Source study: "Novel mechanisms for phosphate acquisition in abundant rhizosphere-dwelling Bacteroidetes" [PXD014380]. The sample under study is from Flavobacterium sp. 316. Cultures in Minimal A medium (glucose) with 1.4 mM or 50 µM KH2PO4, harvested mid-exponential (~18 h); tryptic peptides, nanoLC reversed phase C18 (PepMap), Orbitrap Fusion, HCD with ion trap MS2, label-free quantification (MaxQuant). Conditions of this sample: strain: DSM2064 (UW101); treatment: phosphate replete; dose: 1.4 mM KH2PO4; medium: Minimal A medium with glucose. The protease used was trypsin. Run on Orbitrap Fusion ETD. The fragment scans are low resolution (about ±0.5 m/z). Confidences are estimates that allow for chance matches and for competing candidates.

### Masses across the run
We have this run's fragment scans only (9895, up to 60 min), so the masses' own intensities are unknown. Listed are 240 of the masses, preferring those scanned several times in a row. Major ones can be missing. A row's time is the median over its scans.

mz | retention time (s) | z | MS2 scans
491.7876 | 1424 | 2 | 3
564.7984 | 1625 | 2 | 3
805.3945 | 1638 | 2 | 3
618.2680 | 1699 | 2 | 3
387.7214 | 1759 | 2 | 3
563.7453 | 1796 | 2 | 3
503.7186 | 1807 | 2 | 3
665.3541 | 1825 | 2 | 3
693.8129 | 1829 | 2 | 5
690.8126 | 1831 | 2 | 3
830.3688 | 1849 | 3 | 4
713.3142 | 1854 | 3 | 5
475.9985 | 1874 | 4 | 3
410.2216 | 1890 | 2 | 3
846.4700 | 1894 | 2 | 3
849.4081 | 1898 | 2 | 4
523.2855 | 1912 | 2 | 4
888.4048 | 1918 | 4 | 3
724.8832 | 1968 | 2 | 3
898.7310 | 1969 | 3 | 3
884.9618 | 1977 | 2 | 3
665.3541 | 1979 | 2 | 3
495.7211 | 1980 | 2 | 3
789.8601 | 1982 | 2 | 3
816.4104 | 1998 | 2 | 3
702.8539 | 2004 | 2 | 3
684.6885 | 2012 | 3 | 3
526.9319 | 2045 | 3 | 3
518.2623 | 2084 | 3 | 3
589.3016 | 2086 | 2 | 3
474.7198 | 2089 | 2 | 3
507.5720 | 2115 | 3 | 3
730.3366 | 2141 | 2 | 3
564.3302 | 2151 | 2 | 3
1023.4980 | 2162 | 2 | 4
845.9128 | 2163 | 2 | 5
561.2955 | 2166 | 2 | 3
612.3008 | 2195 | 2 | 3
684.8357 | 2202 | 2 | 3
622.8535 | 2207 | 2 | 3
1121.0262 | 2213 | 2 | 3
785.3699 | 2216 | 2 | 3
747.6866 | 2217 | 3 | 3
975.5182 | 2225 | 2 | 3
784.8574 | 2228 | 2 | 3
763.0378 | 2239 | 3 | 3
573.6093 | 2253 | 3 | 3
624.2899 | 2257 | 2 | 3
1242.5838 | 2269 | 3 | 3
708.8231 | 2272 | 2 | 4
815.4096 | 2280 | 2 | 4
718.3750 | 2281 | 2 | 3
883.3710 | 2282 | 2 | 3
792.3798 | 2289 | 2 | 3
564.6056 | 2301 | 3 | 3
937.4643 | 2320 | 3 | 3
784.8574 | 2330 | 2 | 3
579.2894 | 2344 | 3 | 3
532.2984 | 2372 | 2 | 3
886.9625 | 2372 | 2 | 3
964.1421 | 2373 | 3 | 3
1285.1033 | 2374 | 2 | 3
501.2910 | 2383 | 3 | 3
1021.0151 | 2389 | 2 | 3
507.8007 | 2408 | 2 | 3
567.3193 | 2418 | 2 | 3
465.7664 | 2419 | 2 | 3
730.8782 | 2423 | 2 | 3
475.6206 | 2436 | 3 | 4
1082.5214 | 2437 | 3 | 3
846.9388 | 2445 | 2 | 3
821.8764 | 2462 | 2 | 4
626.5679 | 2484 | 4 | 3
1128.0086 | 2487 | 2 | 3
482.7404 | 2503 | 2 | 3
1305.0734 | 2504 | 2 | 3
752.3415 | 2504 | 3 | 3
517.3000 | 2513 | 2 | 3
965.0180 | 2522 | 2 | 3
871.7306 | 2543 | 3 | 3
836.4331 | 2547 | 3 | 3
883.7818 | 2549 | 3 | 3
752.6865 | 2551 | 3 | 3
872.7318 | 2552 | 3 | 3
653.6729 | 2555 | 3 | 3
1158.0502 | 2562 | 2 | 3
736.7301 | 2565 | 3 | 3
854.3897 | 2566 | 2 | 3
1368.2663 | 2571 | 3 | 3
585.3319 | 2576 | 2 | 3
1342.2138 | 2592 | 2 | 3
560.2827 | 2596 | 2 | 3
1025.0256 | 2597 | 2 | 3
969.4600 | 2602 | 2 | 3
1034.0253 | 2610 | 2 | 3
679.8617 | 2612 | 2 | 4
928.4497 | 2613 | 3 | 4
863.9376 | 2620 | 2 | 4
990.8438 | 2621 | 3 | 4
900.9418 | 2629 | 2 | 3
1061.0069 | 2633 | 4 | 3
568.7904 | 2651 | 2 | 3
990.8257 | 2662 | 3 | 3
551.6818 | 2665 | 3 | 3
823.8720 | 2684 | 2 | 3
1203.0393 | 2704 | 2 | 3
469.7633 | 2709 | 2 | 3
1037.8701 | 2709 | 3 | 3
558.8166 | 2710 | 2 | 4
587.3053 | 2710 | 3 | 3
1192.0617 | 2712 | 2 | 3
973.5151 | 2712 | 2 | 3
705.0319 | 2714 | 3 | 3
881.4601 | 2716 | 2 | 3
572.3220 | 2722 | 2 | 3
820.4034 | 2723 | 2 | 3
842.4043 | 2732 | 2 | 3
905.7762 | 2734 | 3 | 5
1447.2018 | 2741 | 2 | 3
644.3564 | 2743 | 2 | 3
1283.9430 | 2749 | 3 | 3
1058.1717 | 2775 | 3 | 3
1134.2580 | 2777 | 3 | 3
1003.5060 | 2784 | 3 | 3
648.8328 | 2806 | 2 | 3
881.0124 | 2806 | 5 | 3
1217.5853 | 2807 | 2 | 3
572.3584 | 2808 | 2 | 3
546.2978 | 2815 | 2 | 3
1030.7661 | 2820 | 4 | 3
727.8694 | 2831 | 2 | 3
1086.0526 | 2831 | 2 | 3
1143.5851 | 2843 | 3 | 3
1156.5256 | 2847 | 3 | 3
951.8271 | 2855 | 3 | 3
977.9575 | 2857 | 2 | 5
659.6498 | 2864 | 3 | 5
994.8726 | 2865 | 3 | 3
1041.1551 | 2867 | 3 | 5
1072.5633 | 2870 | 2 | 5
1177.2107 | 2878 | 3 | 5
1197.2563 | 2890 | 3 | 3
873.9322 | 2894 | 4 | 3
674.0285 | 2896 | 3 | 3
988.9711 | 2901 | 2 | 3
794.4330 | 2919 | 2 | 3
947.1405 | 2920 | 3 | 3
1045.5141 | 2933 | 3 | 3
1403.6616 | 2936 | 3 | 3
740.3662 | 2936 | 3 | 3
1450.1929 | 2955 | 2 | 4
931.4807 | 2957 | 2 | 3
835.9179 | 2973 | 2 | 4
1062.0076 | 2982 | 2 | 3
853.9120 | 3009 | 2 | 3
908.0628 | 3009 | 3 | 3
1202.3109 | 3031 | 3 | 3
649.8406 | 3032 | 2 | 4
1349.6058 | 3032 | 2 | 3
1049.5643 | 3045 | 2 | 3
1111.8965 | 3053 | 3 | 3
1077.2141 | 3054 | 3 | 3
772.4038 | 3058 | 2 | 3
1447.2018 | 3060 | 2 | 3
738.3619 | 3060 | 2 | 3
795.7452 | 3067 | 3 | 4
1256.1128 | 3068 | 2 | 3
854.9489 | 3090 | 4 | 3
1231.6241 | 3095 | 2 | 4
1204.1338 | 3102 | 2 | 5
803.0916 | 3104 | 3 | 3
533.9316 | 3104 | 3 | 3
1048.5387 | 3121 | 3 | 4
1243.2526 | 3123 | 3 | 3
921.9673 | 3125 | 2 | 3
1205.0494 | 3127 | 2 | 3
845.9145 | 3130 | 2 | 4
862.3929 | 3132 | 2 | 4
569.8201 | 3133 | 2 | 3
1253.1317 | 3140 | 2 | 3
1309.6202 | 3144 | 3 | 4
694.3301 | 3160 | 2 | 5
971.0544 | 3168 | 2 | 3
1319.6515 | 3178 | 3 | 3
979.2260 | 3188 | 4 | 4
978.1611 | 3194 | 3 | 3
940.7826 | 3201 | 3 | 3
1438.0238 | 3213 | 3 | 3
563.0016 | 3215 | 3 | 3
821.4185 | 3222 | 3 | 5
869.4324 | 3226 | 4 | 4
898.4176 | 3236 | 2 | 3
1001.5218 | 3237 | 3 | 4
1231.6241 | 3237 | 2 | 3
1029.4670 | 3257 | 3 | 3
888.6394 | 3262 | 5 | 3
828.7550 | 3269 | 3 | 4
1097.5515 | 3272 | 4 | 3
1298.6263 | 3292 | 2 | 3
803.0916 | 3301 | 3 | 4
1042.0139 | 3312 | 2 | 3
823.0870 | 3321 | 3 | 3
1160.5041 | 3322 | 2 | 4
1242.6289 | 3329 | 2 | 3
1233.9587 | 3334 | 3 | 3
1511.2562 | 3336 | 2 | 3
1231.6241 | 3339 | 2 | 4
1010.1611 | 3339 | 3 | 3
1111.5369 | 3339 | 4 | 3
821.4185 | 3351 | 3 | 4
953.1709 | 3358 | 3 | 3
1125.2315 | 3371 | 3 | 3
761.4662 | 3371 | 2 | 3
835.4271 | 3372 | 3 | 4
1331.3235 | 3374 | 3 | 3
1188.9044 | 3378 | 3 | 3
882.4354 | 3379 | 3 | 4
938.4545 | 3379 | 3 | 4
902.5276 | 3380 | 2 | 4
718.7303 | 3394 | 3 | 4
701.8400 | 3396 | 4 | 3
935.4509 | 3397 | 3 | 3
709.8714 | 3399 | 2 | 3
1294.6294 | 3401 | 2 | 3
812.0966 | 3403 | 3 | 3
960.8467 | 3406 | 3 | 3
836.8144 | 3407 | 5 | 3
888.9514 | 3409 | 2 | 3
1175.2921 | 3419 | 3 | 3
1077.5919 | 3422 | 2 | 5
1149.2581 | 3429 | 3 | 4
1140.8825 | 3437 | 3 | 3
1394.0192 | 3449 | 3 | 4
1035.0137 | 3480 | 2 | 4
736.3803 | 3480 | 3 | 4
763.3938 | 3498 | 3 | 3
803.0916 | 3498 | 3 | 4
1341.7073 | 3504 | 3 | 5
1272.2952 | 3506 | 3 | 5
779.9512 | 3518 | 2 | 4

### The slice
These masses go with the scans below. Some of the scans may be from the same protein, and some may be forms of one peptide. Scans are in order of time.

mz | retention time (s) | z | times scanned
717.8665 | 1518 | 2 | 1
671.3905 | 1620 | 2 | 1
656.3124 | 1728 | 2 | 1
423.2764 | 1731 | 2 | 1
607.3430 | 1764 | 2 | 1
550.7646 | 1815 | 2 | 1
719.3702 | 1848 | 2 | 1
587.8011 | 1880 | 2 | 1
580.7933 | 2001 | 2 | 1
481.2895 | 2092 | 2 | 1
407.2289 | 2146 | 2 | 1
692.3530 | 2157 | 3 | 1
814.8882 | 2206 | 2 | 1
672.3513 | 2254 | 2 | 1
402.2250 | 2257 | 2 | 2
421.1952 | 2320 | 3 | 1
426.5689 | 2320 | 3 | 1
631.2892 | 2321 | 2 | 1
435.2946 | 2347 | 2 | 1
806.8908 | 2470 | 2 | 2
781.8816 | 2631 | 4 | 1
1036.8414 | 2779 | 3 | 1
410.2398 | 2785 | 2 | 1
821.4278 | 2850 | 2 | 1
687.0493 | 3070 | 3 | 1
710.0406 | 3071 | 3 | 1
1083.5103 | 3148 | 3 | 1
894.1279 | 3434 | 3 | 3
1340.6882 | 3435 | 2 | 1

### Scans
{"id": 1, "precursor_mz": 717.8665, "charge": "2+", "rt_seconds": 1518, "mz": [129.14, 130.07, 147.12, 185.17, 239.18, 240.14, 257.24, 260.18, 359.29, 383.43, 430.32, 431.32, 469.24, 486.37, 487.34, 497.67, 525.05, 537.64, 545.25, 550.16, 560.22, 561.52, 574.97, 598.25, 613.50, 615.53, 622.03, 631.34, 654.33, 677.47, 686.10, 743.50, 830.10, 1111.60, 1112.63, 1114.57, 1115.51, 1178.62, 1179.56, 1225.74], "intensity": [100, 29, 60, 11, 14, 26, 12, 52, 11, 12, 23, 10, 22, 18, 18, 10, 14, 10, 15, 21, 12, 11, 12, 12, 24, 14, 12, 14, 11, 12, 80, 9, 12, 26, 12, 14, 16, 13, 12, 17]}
Matched peaks: 147.12 y1 +K | 260.18 y2 +L | 359.29 y3 +V | 430.32 y4 +A | 545.25 y5 +D | 1178.62 y10 | 257.24 b2 +KQ | 486.37 b4 +ND | 743.50 b6 +EK | 129.14 y1-H2O | 239.18 b2-H2O | 240.14 b2-NH3 | 469.24 b4-NH3 | 598.25 b5-NH3
Peptide candidates:
#1 KQNDEKM[+15.9949]DAVLK, high

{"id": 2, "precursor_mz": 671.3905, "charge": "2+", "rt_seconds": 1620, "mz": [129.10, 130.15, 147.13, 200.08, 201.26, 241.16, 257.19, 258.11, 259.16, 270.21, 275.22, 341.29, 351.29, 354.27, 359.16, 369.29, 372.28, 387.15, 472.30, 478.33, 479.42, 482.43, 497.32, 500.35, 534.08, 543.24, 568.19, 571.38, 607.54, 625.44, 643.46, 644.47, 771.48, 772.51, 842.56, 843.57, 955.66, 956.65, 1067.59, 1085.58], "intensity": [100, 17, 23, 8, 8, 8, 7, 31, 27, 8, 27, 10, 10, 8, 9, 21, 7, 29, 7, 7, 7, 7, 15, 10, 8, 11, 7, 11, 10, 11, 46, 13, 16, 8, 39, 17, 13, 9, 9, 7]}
Matched peaks: none made
Peptide candidates: not identified

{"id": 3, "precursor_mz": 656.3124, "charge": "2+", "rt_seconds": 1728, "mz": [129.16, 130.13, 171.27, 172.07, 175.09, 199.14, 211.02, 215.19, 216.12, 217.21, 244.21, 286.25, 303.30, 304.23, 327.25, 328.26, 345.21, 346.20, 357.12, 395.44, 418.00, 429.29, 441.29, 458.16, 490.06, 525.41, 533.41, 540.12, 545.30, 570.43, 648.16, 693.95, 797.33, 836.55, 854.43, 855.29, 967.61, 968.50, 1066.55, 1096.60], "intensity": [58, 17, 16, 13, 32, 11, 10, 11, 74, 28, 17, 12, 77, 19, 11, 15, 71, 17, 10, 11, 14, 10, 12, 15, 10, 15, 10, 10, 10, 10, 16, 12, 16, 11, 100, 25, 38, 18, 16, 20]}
Matched peaks: 175.09 y1 +R | 303.30 y2 +K | 533.41 y4 +DD | 797.33 y6 +TY | 854.43 y7 +G | 967.61 y8 +I | 1096.60 y9 +E | 216.12 b2 +TN | 345.21 b3 +E | 458.16 b4 +I | 286.25 y2-NH3 | 199.14 b2-NH3 | 327.25 b3-H2O | 328.26 b3-NH3 | 441.29 b4-NH3 | 648.16 precursor-NH3 2+ | 855.29 y7 M+1 | 968.50 y8 M+1
Peptide candidates:
#1 TNEIGTYDDKR, high

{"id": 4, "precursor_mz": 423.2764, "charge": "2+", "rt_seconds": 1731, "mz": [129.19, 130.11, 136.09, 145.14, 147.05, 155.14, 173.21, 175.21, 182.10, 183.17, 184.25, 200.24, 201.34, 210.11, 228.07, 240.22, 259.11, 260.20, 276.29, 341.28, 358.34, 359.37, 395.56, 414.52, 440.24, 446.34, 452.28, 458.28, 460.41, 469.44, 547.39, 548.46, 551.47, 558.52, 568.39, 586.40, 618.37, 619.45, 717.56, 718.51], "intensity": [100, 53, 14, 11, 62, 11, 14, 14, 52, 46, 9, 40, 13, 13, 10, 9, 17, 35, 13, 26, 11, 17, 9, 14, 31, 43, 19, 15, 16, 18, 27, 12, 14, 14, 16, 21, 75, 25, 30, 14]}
Matched peaks: 147.05 y1 +K | 260.20 y2 +L | 359.37 y3 +V | 460.41 y4 +T | 717.56 y7 +GSL | 586.40 b6 | 129.19 y1-H2O | 341.28 y3-H2O | 568.39 b6-H2O | 358.34 a4 | 414.52 precursor-H2O 2+ | 718.51 y7 M+1
Peptide candidates:
#1 KGSLTVLK, low
#2 KGSITVIK, low

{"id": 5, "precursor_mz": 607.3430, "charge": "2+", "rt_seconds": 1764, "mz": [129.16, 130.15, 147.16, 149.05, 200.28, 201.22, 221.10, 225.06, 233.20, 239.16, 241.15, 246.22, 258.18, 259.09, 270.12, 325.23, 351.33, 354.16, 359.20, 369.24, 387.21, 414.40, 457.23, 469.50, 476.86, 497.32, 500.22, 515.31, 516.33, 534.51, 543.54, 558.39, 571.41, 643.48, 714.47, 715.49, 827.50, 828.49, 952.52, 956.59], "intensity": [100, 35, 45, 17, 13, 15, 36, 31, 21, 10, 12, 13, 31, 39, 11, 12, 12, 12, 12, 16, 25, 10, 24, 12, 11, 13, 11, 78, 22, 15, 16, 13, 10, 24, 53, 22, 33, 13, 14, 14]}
Matched peaks: none made
Peptide candidates: no reliable match

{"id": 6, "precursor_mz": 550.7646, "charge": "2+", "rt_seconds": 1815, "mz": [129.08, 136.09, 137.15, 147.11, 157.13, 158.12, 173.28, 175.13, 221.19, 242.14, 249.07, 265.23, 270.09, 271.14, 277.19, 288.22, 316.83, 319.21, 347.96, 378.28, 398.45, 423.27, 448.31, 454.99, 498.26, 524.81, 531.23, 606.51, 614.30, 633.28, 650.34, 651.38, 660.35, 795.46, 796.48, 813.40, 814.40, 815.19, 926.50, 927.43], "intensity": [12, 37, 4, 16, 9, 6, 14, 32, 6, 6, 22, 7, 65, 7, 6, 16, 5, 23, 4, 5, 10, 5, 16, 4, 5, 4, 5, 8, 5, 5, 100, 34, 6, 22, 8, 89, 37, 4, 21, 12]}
Matched peaks: 319.21 y3 +SGR | 448.31 y4 +E | 650.34 y6 +TT | 813.40 y7 +Y | 926.50 y8 +L | 288.22 b3 +SSL | 531.23 y5-H2O | 633.28 y6-NH3 | 316.83 y6-H2O 2+ | 795.46 y7-H2O | 398.45 y7-H2O 2+ | 498.26 y9-H2O 2+ | 270.09 b3-H2O | 147.11 a2 | 423.27 a4 | 157.13 b2-H2O or y1-H2O | 175.13 y1 or b2 | 136.09 Imm-Y | 651.38 y6 M+1 | 814.40 y7 M+1 | 927.43 y8 M+1
Peptide candidates:
#1 SSLYTTESGR, high

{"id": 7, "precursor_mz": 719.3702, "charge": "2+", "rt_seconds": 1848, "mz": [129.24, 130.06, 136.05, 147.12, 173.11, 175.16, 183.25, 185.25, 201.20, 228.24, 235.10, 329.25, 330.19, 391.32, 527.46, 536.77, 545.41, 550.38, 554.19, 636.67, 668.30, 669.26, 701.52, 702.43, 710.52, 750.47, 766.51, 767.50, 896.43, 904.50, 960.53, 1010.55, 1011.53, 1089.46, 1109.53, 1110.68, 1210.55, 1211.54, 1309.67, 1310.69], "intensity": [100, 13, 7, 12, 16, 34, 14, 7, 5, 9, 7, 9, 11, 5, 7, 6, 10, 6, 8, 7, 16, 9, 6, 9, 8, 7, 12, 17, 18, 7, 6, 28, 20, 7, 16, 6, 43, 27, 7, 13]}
Matched peaks: none made
Peptide candidates: unidentified

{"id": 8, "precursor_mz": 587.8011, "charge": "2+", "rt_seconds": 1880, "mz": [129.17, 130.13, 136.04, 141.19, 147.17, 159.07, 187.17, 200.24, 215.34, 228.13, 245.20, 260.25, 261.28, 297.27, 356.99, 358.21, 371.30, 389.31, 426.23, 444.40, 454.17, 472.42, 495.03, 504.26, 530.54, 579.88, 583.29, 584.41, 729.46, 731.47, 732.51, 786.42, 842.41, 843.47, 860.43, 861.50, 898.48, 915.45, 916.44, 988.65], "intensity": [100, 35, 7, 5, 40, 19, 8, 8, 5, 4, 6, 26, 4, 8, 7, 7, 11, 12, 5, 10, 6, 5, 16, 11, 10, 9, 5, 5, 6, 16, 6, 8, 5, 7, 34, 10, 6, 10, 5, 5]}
Matched peaks: none made
Peptide candidates: not identified

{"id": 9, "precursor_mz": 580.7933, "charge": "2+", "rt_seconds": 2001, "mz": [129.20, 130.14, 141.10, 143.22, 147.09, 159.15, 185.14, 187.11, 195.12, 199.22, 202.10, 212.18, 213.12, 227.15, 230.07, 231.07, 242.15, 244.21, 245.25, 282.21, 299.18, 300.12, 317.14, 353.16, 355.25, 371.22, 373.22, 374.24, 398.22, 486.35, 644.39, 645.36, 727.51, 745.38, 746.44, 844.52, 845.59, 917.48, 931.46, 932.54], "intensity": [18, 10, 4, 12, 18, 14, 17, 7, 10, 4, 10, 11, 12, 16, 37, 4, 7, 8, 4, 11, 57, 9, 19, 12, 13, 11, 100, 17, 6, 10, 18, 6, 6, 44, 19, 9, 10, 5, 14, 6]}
Matched peaks: 147.09 y1 +K | 373.22 y3 +PE | 486.35 y4 +L | 644.39 y6 +GT | 745.38 y7 +T | 844.52 y8 +V | 931.46 y9 +S | 230.07 b2 +DN | 317.14 b3 +S | 129.20 y1-H2O | 355.25 y3-H2O | 727.51 y7-H2O | 212.18 b2-H2O | 213.12 b2-NH3 | 299.18 b3-H2O | 398.22 b4-H2O | 202.10 a2 | 374.24 y3 M+1 | 645.36 y6 M+1 | 746.44 y7 M+1 | 932.54 y9 M+1
Peptide candidates:
#1 DNSVTGTLPEK, high

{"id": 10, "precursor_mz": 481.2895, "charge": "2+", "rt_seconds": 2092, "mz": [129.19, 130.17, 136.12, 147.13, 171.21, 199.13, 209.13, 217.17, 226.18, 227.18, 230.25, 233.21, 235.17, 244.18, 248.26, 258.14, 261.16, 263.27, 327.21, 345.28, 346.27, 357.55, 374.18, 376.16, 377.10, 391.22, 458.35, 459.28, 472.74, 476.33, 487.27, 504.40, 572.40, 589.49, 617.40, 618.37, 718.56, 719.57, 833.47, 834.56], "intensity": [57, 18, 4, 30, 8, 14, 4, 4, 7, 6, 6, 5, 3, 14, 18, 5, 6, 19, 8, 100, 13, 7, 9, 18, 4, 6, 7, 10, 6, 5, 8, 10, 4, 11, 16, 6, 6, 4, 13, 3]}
Matched peaks: 147.13 y1 +K | 244.18 y2 +P | 504.40 y4 +FI | 617.40 y5 +L | 833.47 y7 +ES | 258.14 b2 +KE | 345.28 b3 +S | 458.35 b4 +L | 718.56 b6 +FI | 129.19 y1-H2O | 226.18 y2-H2O | 487.27 y4-NH3 | 327.21 b3-H2O | 230.25 a2 | 618.37 y5 M+1 | 834.56 y7 M+1
Peptide candidates:
#1 KESLFIPK, fairly high

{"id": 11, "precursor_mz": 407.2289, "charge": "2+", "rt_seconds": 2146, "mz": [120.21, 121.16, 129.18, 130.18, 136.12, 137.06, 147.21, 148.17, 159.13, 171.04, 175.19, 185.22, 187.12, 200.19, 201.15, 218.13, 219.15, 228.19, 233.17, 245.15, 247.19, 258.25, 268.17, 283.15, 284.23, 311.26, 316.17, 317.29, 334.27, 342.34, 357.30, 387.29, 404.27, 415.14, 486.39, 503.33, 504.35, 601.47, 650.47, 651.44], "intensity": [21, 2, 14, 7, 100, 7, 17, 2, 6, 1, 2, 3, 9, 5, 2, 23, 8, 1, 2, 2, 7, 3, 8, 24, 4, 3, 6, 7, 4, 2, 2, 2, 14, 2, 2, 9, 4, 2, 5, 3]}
Matched peaks: 147.21 y1 +K | 218.13 y2 +A | 317.29 y3 +V | 404.27 y4 +S | 503.33 y5 +V | 650.47 y6 +F | 311.26 b2 +YF | 129.18 y1-H2O | 200.19 y2-H2O | 283.15 a2 | 120.21 Imm-F | 504.35 y5 M+1
Peptide candidates:
#1 YFVSVAK, fairly high

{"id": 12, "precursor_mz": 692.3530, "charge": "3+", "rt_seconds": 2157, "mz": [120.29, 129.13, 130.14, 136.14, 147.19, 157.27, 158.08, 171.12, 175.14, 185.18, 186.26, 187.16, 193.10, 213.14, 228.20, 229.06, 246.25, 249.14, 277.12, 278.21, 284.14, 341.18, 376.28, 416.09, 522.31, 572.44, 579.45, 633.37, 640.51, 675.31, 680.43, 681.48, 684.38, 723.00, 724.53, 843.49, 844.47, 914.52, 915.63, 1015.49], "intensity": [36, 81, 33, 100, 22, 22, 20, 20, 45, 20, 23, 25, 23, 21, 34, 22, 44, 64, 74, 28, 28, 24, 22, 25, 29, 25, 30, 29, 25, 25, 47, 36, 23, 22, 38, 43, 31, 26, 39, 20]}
Matched peaks: 147.19 y1 +K | 579.45 y4 +YIR | 680.43 y5 +T | 341.18 y5 2+ | 843.49 y6 +Y | 914.52 y7 +A | 1015.49 y8 +T | 277.12 b2 +FE | 376.28 b3 +V | 633.37 b5 +KE | 129.13 y1-H2O | 572.44 b11-H2O 2+ | 249.14 a2 | 120.29 Imm-F | 136.14 Imm-Y
Peptide candidates:
#1 FEVKEPGEGSTAYTYIRK, high

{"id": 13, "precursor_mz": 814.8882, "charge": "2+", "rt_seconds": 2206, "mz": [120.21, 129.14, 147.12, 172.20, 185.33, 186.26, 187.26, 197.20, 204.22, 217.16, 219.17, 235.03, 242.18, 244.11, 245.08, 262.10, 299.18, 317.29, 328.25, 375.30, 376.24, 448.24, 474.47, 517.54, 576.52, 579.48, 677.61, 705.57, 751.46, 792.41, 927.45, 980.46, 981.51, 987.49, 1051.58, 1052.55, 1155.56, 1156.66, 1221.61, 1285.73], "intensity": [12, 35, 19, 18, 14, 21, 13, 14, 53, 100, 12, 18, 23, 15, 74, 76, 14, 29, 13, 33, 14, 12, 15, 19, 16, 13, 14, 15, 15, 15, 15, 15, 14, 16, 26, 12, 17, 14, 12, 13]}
Matched peaks: 147.12 y1 +K | 204.22 y2 +G | 317.29 y3 +I | 705.57 y7 | 980.46 y10 +GAM[+15.9949] | 1051.58 y11 +A | 1285.73 y13 +SM[+15.9949] | 245.08 b2 +ML | 129.14 y1-H2O | 186.26 y2-H2O | 299.18 y3-H2O | 217.16 a2 | 1155.56 a12 | 517.54 y5 or y11-H2O 2+ | 1052.55 y11 M+1
Peptide candidates:
#1 MLVSM[+15.9949]AGAM[+15.9949]STAEIGK, high

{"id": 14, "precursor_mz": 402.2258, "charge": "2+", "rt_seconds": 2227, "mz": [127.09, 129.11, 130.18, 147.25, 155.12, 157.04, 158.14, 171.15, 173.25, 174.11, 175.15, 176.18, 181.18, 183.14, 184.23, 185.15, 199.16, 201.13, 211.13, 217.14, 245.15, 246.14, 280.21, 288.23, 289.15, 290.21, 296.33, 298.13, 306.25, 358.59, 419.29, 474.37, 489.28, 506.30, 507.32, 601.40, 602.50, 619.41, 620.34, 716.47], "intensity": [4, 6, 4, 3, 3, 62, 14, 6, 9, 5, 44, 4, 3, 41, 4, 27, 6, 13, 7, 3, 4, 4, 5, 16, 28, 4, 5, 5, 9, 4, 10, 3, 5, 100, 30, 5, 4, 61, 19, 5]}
Matched peaks: 175.15 y1 +R | 306.25 y2 +M | 419.29 y3 +I | 506.30 y4 +S | 619.41 y5 +I | 716.47 y6 +P | 185.15 b2 +SP | 298.13 b3 +I | 288.23 y2-H2O | 289.15 y2-NH3 | 489.28 y4-NH3 | 280.21 b3-H2O | 157.04 a2 | 507.32 y4 M+1 | 620.34 y5 M+1
Peptide candidates:
#1 SPISIMR, high

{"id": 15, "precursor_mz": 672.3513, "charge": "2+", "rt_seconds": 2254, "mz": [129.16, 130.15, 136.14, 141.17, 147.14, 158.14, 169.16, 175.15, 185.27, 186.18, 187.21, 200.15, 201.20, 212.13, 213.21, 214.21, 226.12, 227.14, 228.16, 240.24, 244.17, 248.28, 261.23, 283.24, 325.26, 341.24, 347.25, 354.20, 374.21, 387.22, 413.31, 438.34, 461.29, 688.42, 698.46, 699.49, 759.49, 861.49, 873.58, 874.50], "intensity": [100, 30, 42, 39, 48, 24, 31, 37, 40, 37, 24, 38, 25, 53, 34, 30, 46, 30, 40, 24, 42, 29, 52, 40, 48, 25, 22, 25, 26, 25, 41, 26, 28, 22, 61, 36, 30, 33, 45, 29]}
Matched peaks: none made
Peptide candidates: unidentified

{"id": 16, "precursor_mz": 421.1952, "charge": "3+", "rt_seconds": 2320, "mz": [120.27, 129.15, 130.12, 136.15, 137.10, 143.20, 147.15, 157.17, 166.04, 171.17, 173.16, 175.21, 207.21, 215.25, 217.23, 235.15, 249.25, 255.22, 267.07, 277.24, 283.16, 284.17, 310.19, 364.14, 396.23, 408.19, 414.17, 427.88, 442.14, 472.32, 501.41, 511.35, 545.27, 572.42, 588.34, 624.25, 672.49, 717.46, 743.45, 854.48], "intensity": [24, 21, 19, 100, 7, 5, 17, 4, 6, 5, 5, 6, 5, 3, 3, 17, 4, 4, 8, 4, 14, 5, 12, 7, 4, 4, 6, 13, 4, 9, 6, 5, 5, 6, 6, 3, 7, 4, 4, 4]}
Matched peaks: 147.15 y1 +K | 310.19 y2 +Y | 588.34 y4 +FM | 717.46 y5 +E | 854.48 y6 +H | 427.88 y6 2+ | 408.19 b3 +YFP | 545.27 b4 +H | 129.15 y1-H2O | 283.16 a2 | 120.27 Imm-F | 136.15 Imm-Y
Peptide candidates:
#1 YFPHEFMYK, high

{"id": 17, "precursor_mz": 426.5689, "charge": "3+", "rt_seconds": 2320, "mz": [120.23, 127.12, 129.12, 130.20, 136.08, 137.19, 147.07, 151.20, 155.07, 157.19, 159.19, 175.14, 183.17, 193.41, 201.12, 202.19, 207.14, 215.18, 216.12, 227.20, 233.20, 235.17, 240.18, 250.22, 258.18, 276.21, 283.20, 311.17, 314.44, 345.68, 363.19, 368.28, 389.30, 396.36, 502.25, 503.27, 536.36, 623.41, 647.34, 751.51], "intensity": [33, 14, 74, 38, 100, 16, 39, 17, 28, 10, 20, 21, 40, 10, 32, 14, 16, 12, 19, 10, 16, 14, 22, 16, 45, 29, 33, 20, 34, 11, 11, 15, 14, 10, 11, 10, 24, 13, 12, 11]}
Matched peaks: 147.07 y1 +K | 276.21 y2 +E | 389.30 y3 +I | 536.36 y4 +F | 751.51 y6 +SQ | 159.19 b3 2+ +MKG | 502.25 b9 2+ | 129.12 y1-H2O | 120.23 Imm-F
Peptide candidates:
#1 MKGPISQFIEK, high

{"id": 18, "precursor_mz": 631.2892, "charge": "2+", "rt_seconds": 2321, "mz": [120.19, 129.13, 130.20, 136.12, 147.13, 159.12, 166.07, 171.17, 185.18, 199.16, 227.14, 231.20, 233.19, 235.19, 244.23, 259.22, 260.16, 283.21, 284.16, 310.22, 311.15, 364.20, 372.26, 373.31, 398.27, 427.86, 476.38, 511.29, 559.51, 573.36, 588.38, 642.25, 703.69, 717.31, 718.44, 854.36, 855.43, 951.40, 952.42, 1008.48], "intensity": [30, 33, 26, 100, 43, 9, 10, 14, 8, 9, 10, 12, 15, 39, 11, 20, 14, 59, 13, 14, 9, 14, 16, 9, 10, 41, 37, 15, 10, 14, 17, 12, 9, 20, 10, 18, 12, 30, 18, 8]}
Same neutral mass as scan 16, at another charge and at about the same time. The peaks in common include that scan's y1, y2, y4, y5, y6 and y6 2+.
Matched peaks: 147.13 y1 +K | 310.22 y2 +Y | 588.38 y4 +FM | 717.31 y5 +E | 854.36 y6 +H | 427.86 y6 2+ | 951.40 y7 +P | 476.38 y7 2+ | 311.15 b2 +YF | 952.42 b7 | 129.13 y1-H2O | 283.21 a2 | 120.19 Imm-F | 718.44 y5 M+1 | 855.43 y6 M+1
Peptide candidates:
#1 YFPHEFMYK, high

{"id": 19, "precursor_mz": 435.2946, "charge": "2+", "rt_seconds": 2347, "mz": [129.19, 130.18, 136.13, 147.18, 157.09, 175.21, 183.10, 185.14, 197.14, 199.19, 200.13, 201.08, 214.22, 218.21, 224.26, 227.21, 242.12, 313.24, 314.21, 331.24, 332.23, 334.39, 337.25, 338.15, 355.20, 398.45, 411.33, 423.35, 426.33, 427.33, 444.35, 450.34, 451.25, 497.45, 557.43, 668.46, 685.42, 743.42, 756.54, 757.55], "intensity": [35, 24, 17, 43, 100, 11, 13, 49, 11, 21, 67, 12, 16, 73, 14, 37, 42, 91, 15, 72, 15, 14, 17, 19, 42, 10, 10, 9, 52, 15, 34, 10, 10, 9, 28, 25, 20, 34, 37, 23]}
Matched peaks: 147.18 y1 +K | 218.21 y2 +A | 331.24 y3 +I | 444.35 y4 +I | 557.43 y5 +L | 685.42 y6 +Q | 756.54 y7 +A | 185.14 b2 +IA | 313.24 b3 +Q | 129.19 y1-H2O | 200.13 y2-H2O | 668.46 y6-NH3 | 157.09 a2 | 757.55 y7 M+1
Peptide candidates:
#1 IAQLIIAK, high

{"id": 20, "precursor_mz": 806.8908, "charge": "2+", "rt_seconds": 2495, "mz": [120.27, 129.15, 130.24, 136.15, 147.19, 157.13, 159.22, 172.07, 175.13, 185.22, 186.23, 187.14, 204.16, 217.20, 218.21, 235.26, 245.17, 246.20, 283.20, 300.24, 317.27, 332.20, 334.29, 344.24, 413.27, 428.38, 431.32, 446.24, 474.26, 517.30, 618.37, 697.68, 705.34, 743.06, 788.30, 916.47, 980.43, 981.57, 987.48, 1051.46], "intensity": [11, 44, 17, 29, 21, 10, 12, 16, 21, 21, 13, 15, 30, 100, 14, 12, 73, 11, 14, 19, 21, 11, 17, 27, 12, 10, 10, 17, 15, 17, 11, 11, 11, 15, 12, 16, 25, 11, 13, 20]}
Relative to scan 13, this peptide measures about 15.99 Da lighter. Recurring here: that scan's b2, y1, y2, y3, y7, y10 and y11.
Matched peaks: 147.19 y1 +K | 204.16 y2 +G | 317.27 y3 +I | 446.24 y4 +E | 517.30 y5 +A | 618.37 y6 +T | 705.34 y7 +S | 980.43 y10 +GAM[+15.9949] | 1051.46 y11 +A | 245.17 b2 +ML | 344.24 b3 +V | 431.32 b4 +S | 129.15 y1-H2O | 187.14 y2-NH3 | 300.24 y3-NH3 | 413.27 b4-H2O | 217.20 a2 | 981.57 y10 M+1
Peptide candidates:
#1 MLVSMAGAM[+15.9949]STAEIGK, high

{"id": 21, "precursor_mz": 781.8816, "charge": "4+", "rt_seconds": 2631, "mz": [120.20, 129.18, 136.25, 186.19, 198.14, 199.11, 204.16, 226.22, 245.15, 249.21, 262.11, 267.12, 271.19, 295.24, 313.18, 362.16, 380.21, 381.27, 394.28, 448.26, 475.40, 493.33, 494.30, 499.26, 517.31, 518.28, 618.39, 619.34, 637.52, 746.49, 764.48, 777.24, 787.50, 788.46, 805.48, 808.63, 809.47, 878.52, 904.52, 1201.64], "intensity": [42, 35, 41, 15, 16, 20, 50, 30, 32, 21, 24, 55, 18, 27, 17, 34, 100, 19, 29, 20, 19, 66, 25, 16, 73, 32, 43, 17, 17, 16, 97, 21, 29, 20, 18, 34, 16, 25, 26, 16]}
Matched peaks: 204.16 y2 +GK | 517.31 y5 +PTD | 618.39 y6 +T | 878.52 y8 +FI | 1201.64 y11 +DAH | 808.63 y15 2+ | 267.12 b2 +EH | 380.21 b3 +I | 493.33 b4 +I | 805.48 b7 +PQS | 904.52 b8 +V | 129.18 y1-H2O | 186.19 y2-H2O | 499.26 y5-H2O | 249.21 b2-H2O | 362.16 b3-H2O | 787.50 b7-H2O | 120.20 Imm-F | 381.27 b3 M+1 | 494.30 b4 M+1 | 518.28 y5 M+1 | 619.34 y6 M+1
Peptide candidates:
#1 EHIIPQSVFNEQSPM[+15.9949]VADAHFITPTDGK, fairly high

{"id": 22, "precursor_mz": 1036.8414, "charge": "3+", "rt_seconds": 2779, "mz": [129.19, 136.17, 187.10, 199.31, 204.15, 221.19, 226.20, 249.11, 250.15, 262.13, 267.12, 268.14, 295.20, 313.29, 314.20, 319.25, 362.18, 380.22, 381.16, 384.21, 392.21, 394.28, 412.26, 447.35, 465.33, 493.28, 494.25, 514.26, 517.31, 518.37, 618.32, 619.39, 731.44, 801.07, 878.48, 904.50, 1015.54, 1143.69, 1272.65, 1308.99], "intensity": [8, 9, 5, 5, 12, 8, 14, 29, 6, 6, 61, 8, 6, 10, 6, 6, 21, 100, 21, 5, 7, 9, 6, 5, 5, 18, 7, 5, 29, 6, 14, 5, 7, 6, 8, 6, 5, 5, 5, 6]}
Relative to scan 21, this peptide measures about 15.99 Da lighter. Recurring here: scan 21's b2, b3, b4, b8, y2, y5, y6 and y8.
Matched peaks: 204.15 y2 +GK | 319.25 y3 +D | 517.31 y5 +PT | 618.32 y6 +T | 731.44 y7 +I | 878.48 y8 +F | 1015.54 y9 +H | 1272.65 y12 +ADA | 267.12 b2 +EH | 380.22 b3 +I | 493.28 b4 +I | 904.50 b8 | 129.19 y1-H2O | 187.10 y2-NH3 | 1143.69 y21-H2O 2+ | 249.11 b2-H2O | 362.18 b3-H2O | 394.28 b7-H2O 2+ | 465.33 a4 | 381.16 b3 M+1 | 494.25 b4 M+1 | 518.37 y5 M+1 | 619.39 y6 M+1
Peptide candidates:
#1 EHIIPQSVFNEQSPMVADAHFITPTDGK, fairly high

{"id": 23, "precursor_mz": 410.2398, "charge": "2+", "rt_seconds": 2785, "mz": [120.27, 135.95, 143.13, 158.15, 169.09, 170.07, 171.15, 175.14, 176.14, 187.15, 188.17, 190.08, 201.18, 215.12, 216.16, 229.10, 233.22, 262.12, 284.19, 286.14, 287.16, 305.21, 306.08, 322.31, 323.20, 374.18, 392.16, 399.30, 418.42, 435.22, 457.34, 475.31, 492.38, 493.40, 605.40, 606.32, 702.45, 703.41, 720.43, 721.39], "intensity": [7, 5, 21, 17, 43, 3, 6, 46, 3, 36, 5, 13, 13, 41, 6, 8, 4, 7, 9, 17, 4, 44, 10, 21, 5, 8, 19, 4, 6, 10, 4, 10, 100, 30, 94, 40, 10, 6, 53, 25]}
Matched peaks: 175.14 y1 +R | 322.31 y2 +F | 435.22 y3 +I | 492.38 y4 +G | 605.40 y5 +L | 720.43 y6 +D | 215.12 b2 +VD | 158.15 y1-NH3 | 305.21 y2-NH3 | 475.31 y4-NH3 | 702.45 y6-H2O | 187.15 a2 | 493.40 y4 M+1 | 606.32 y5 M+1 | 721.39 y6 M+1
Peptide candidates:
#1 VDLGIFR, high

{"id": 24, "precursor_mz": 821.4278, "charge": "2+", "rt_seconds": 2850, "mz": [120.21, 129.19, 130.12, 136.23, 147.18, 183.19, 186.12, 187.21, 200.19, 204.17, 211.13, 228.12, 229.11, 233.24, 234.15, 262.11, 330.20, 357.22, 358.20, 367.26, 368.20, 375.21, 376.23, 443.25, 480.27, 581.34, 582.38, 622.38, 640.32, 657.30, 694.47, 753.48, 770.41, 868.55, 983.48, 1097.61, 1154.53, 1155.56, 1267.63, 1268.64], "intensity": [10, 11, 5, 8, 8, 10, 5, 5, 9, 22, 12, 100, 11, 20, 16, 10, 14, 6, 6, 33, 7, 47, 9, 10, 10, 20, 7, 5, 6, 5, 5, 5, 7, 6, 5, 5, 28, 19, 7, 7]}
Matched peaks: 147.18 y1 +K | 204.17 y2 +G | 367.26 y3 +Y | 480.27 y4 +I | 581.34 y5 +T | 694.47 y6 +I | 868.55 y8 +SS | 983.48 y9 +N[+0.9840] | 1097.61 y10 +N | 1154.53 y11 +G | 1267.63 y12 +I | 228.12 b2 +IN | 375.21 b3 +F | 129.19 y1-H2O | 186.12 y2-H2O | 187.21 y2-NH3 | 211.13 b2-NH3 | 357.22 b3-H2O | 200.19 a2 | 120.21 Imm-F | 136.23 Imm-Y | 368.20 y3 M+1 | 376.23 b3 M+1 | 582.38 y5 M+1 | 1155.56 y11 M+1
Peptide candidates:
#1 INFIGNN[+0.9840]SSITIYGK, fairly high
#2 INFIGN[+0.9840]NSSITIYGK, very low

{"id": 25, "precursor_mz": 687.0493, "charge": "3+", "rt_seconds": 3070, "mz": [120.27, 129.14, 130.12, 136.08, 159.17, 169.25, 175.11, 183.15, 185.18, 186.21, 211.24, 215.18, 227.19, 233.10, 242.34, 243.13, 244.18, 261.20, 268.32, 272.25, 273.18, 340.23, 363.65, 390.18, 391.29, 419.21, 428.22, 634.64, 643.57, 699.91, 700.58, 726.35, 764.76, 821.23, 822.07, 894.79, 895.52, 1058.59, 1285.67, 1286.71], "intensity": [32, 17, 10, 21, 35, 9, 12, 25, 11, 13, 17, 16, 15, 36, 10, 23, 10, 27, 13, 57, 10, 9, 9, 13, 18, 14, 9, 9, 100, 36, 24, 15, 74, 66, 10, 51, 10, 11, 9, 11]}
Matched peaks: 175.11 y1 +R | 272.25 y2 +P | 428.22 y3 +R | 726.35 y6 +AQV | 1285.67 y11 | 643.57 y11 2+ | 699.91 y12 2+ +L | 764.76 y13 2+ +E | 821.23 y14 2+ +I | 159.17 b2 +TG | 419.21 b4 +LF | 1058.59 y9-NH3 | 634.64 y16 3+ or y11-H2O 2+ | 894.79 y15 2+ or b16 2+ | 120.27 Imm-F | 136.08 Imm-Y
Peptide candidates:
#1 TGLFIELPIGYEAQVRPR, high

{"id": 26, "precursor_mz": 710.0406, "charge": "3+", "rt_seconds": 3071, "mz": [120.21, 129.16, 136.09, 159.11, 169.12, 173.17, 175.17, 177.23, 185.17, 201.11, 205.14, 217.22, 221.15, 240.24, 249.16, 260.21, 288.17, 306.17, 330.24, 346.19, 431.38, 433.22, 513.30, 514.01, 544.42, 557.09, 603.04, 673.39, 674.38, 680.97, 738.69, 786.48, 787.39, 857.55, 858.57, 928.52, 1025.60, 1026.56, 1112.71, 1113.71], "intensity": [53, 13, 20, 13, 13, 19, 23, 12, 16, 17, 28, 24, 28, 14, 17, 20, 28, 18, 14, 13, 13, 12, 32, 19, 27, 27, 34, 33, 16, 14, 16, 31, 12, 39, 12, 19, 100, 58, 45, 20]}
Matched peaks: none made
Peptide candidates: unknown

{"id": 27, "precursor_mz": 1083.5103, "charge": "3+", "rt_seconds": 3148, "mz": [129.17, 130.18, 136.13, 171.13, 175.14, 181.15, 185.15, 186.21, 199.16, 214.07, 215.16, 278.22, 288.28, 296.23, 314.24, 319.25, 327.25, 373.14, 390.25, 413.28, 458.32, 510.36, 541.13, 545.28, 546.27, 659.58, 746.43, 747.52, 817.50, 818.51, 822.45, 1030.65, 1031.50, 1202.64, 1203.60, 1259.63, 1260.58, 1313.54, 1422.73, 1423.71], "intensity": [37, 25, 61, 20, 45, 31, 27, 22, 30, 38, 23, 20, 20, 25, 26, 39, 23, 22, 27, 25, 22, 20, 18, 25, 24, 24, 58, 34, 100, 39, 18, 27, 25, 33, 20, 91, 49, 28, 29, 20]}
Matched peaks: 175.14 y1 +R | 288.28 y2 +L | 458.32 y4 +GI | 659.58 y6 +NS | 746.43 y7 +S | 817.50 y8 +A | 1030.65 y10 +NV | 1202.64 y12 +GD | 1259.63 y13 +G | 1422.73 y14 +Y | 319.25 b3 +FGN | 822.45 b8-NH3 | 390.25 a4 | 545.28 y5 or b6-NH3 | 136.13 Imm-Y | 747.52 y7 M+1 | 818.51 y8 M+1 | 1203.60 y12 M+1 | 1260.58 y13 M+1 | 1423.71 y14 M+1
Peptide candidates:
#1 FGNVGSYNLDLDPTMTTYGGDNVASNSGILR, fairly high

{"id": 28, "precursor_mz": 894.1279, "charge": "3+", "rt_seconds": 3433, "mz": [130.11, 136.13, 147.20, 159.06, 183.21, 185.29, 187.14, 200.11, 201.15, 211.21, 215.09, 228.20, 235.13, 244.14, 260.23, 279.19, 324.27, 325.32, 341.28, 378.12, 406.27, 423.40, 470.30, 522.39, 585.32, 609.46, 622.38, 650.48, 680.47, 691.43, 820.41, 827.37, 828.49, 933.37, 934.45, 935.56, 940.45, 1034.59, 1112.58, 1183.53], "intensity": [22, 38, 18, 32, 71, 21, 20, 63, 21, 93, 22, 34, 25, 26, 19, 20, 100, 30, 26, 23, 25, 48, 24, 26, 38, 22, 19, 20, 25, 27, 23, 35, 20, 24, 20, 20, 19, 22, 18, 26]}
Matched peaks: 147.20 y1 +K | 260.23 y2 +I | 522.39 y4 +YV | 609.46 y5 +S | 680.47 y6 +A | 827.37 y7 +F | 228.20 b2 +NL | 650.48 b6 | 130.11 y1-NH3 | 211.21 b2-NH3 | 200.11 a2 | 136.13 Imm-Y | 159.06 Imm-W | 828.49 y7 M+1
Peptide candidates:
#1 NLPIIVPGWEDSTM[+15.9949]GNIFASYVIK, fairly high

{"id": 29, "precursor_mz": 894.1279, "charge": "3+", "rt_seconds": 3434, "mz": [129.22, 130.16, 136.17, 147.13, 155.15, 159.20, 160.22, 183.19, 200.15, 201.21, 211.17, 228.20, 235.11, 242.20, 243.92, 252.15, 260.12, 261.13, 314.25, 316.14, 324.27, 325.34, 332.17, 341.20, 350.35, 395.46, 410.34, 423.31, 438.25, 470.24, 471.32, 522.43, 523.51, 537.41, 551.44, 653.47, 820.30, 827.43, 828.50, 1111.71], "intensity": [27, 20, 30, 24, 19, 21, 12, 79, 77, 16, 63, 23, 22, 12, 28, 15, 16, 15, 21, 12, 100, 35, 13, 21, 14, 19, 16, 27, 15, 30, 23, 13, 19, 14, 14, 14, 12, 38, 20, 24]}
The same precursor as scan 28 and at about the same time. Recurring here: that scan's b2, y1, y2, y4 and y7.
Matched peaks: 147.13 y1 +K | 260.12 y2 +I | 522.43 y4 +YV | 827.43 y7 +FAS | 1111.71 y10 +GNI | 228.20 b2 +NL | 438.25 b4 +PI | 551.44 b5 +I | 129.22 y1-H2O | 242.20 y2-H2O | 211.17 b2-NH3 | 200.15 a2 | 410.34 a4 | 136.17 Imm-Y | 159.20 Imm-W | 828.50 y7 M+1
Peptide candidates:
#1 NLPIIVPGWEDSTM[+15.9949]GNIFASYVIK, fairly high

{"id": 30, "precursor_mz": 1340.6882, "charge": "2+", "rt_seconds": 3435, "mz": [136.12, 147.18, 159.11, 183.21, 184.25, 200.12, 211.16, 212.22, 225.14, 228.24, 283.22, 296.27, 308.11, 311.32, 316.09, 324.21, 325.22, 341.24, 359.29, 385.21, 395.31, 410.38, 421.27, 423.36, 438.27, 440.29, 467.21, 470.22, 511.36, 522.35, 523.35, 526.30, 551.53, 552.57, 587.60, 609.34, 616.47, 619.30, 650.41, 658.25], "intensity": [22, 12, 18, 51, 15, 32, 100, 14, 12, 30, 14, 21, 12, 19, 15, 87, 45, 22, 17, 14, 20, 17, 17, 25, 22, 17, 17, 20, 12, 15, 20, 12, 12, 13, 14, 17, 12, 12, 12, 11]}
Same neutral mass as scan 28, at another charge and at about the same time. Recurring here: scan 28's b2, b6, y1, y4 and y5.
Matched peaks: 147.18 y1 +K | 359.29 y3 +VI | 522.35 y4 +Y | 609.34 y5 +S | 228.24 b2 +NL | 438.27 b4 +PI | 650.41 b6 +IV | 341.24 y3-H2O | 211.16 b2-NH3 | 308.11 b3-NH3 | 421.27 b4-NH3 | 200.12 a2 | 410.38 a4 | 523.35 a5 | 136.12 Imm-Y | 159.11 Imm-W
Peptide candidates:
#1 NLPIIVPGWEDSTM[+15.9949]GNIFASYVIK, fairly high

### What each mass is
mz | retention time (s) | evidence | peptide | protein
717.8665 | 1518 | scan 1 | KQNDEKM[+15.9949]DAVLK | DUF541 domain-containing protein (A0ABY0M824)
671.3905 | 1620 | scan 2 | no label | -
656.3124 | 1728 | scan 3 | TNEIGTYDDKR | Choice-of-anchor I domain-containing protein (A0AAC9D669)
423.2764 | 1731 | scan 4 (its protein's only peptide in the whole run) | KGSLTVLK (I or L uncertain) | Gliding motility-associated C-terminal domain-containing protein (A0A246G8G2) (rests on one peptide)
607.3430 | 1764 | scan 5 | no label | -
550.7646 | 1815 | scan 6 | SSLYTTESGR | Lipoprotein (A0ABY0L813)
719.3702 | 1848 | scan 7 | no label | -
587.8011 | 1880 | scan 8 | no label | -
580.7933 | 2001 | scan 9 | DNSVTGTLPEK | Lipoprotein (A0ABY0L813)
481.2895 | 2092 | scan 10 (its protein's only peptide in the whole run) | KESLFIPK | Alpha/beta fold hydrolase (A0AA94F0H5) (rests on one peptide)
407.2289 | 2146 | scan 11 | YFVSVAK | Uncharacterized protein (A0A444W4F6)
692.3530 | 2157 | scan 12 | FEVKEPGEGSTAYTYIRK | Uncharacterized protein (A0A444W4F6)
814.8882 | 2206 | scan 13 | MLVSM[+15.9949]AGAM[+15.9949]STAEIGK | Deoxyhypusine synthase (A0A444VYJ5)
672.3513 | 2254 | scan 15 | no label | -
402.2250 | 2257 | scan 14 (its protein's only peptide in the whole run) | SPISIMR | Lipoprotein (A0AAC9D1T7) (rests on one peptide)
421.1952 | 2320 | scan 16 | YFPHEFMYK | Deoxyhypusine synthase (A0A444VYJ5)
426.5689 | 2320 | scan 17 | MKGPISQFIEK | Deoxyhypusine synthase (A0A444VYJ5)
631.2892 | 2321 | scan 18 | YFPHEFMYK | Deoxyhypusine synthase (A0A444VYJ5)
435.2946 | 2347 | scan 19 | IAQLIIAK | dut
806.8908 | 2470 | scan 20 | MLVSMAGAM[+15.9949]STAEIGK | Deoxyhypusine synthase (A0A444VYJ5)
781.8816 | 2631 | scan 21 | EHIIPQSVFNEQSPM[+15.9949]VADAHFITPTDGK | a variant or close relative of Endonuclease I (A0A246G8Y2)
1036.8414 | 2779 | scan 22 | EHIIPQSVFNEQSPMVADAHFITPTDGK | a variant or close relative of Endonuclease I (A0A246G8Y2)
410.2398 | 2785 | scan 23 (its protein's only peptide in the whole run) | VDLGIFR | Type IX secretion system protein PorV domain-containing protein (A0ABY0LZZ7) (rests on one peptide)
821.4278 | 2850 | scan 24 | INFIGNN[+0.9840]SSITIYGK (site uncertain) | LVIVD repeat protein (A0A444VYU0)
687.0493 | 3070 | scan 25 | TGLFIELPIGYEAQVRPR | dut
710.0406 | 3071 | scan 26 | no label | -
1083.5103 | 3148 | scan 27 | FGNVGSYNLDLDPTMTTYGGDNVASNSGILR | T9SS C-terminal target domain-containing protein (A0A444W292)
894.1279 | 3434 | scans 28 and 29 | NLPIIVPGWEDSTM[+15.9949]GNIFASYVIK | Deoxyhypusine synthase (A0A444VYJ5)
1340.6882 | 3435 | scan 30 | NLPIIVPGWEDSTM[+15.9949]GNIFASYVIK | Deoxyhypusine synthase (A0A444VYJ5)

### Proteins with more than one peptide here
- Scans 6 and 9: 2 peptides of Lipoprotein (SAMN02927916_0589, A0ABY0L813, Flavobacterium anhuiense). These scans cover residues 76-85 and 192-202 of its 407 residues.
- Scans 11 and 12: 2 peptides of Uncharacterized protein (NU08_0039, A0A444W4F6, Flavobacterium anhuiense). These scans cover residues 61-78 and 167-173 of its 174 residues.
- Scans 13, 16, 17, 18, 20, 28, 29 and 30: 4 peptides of Deoxyhypusine synthase (NU08_2286, A0A444VYJ5, Flavobacterium anhuiense). These scans cover residues 1-11, 38-53, 144-152 and 179-202 of its 322 residues.
- Scans 19 and 25: 2 peptides of Deoxyuridine 5'-triphosphate nucleotidohydrolase (dut, A0A1G5BW74, Flavobacterium anhuiense). These scans cover residues 46-63 and 109-116 of its 144 residues.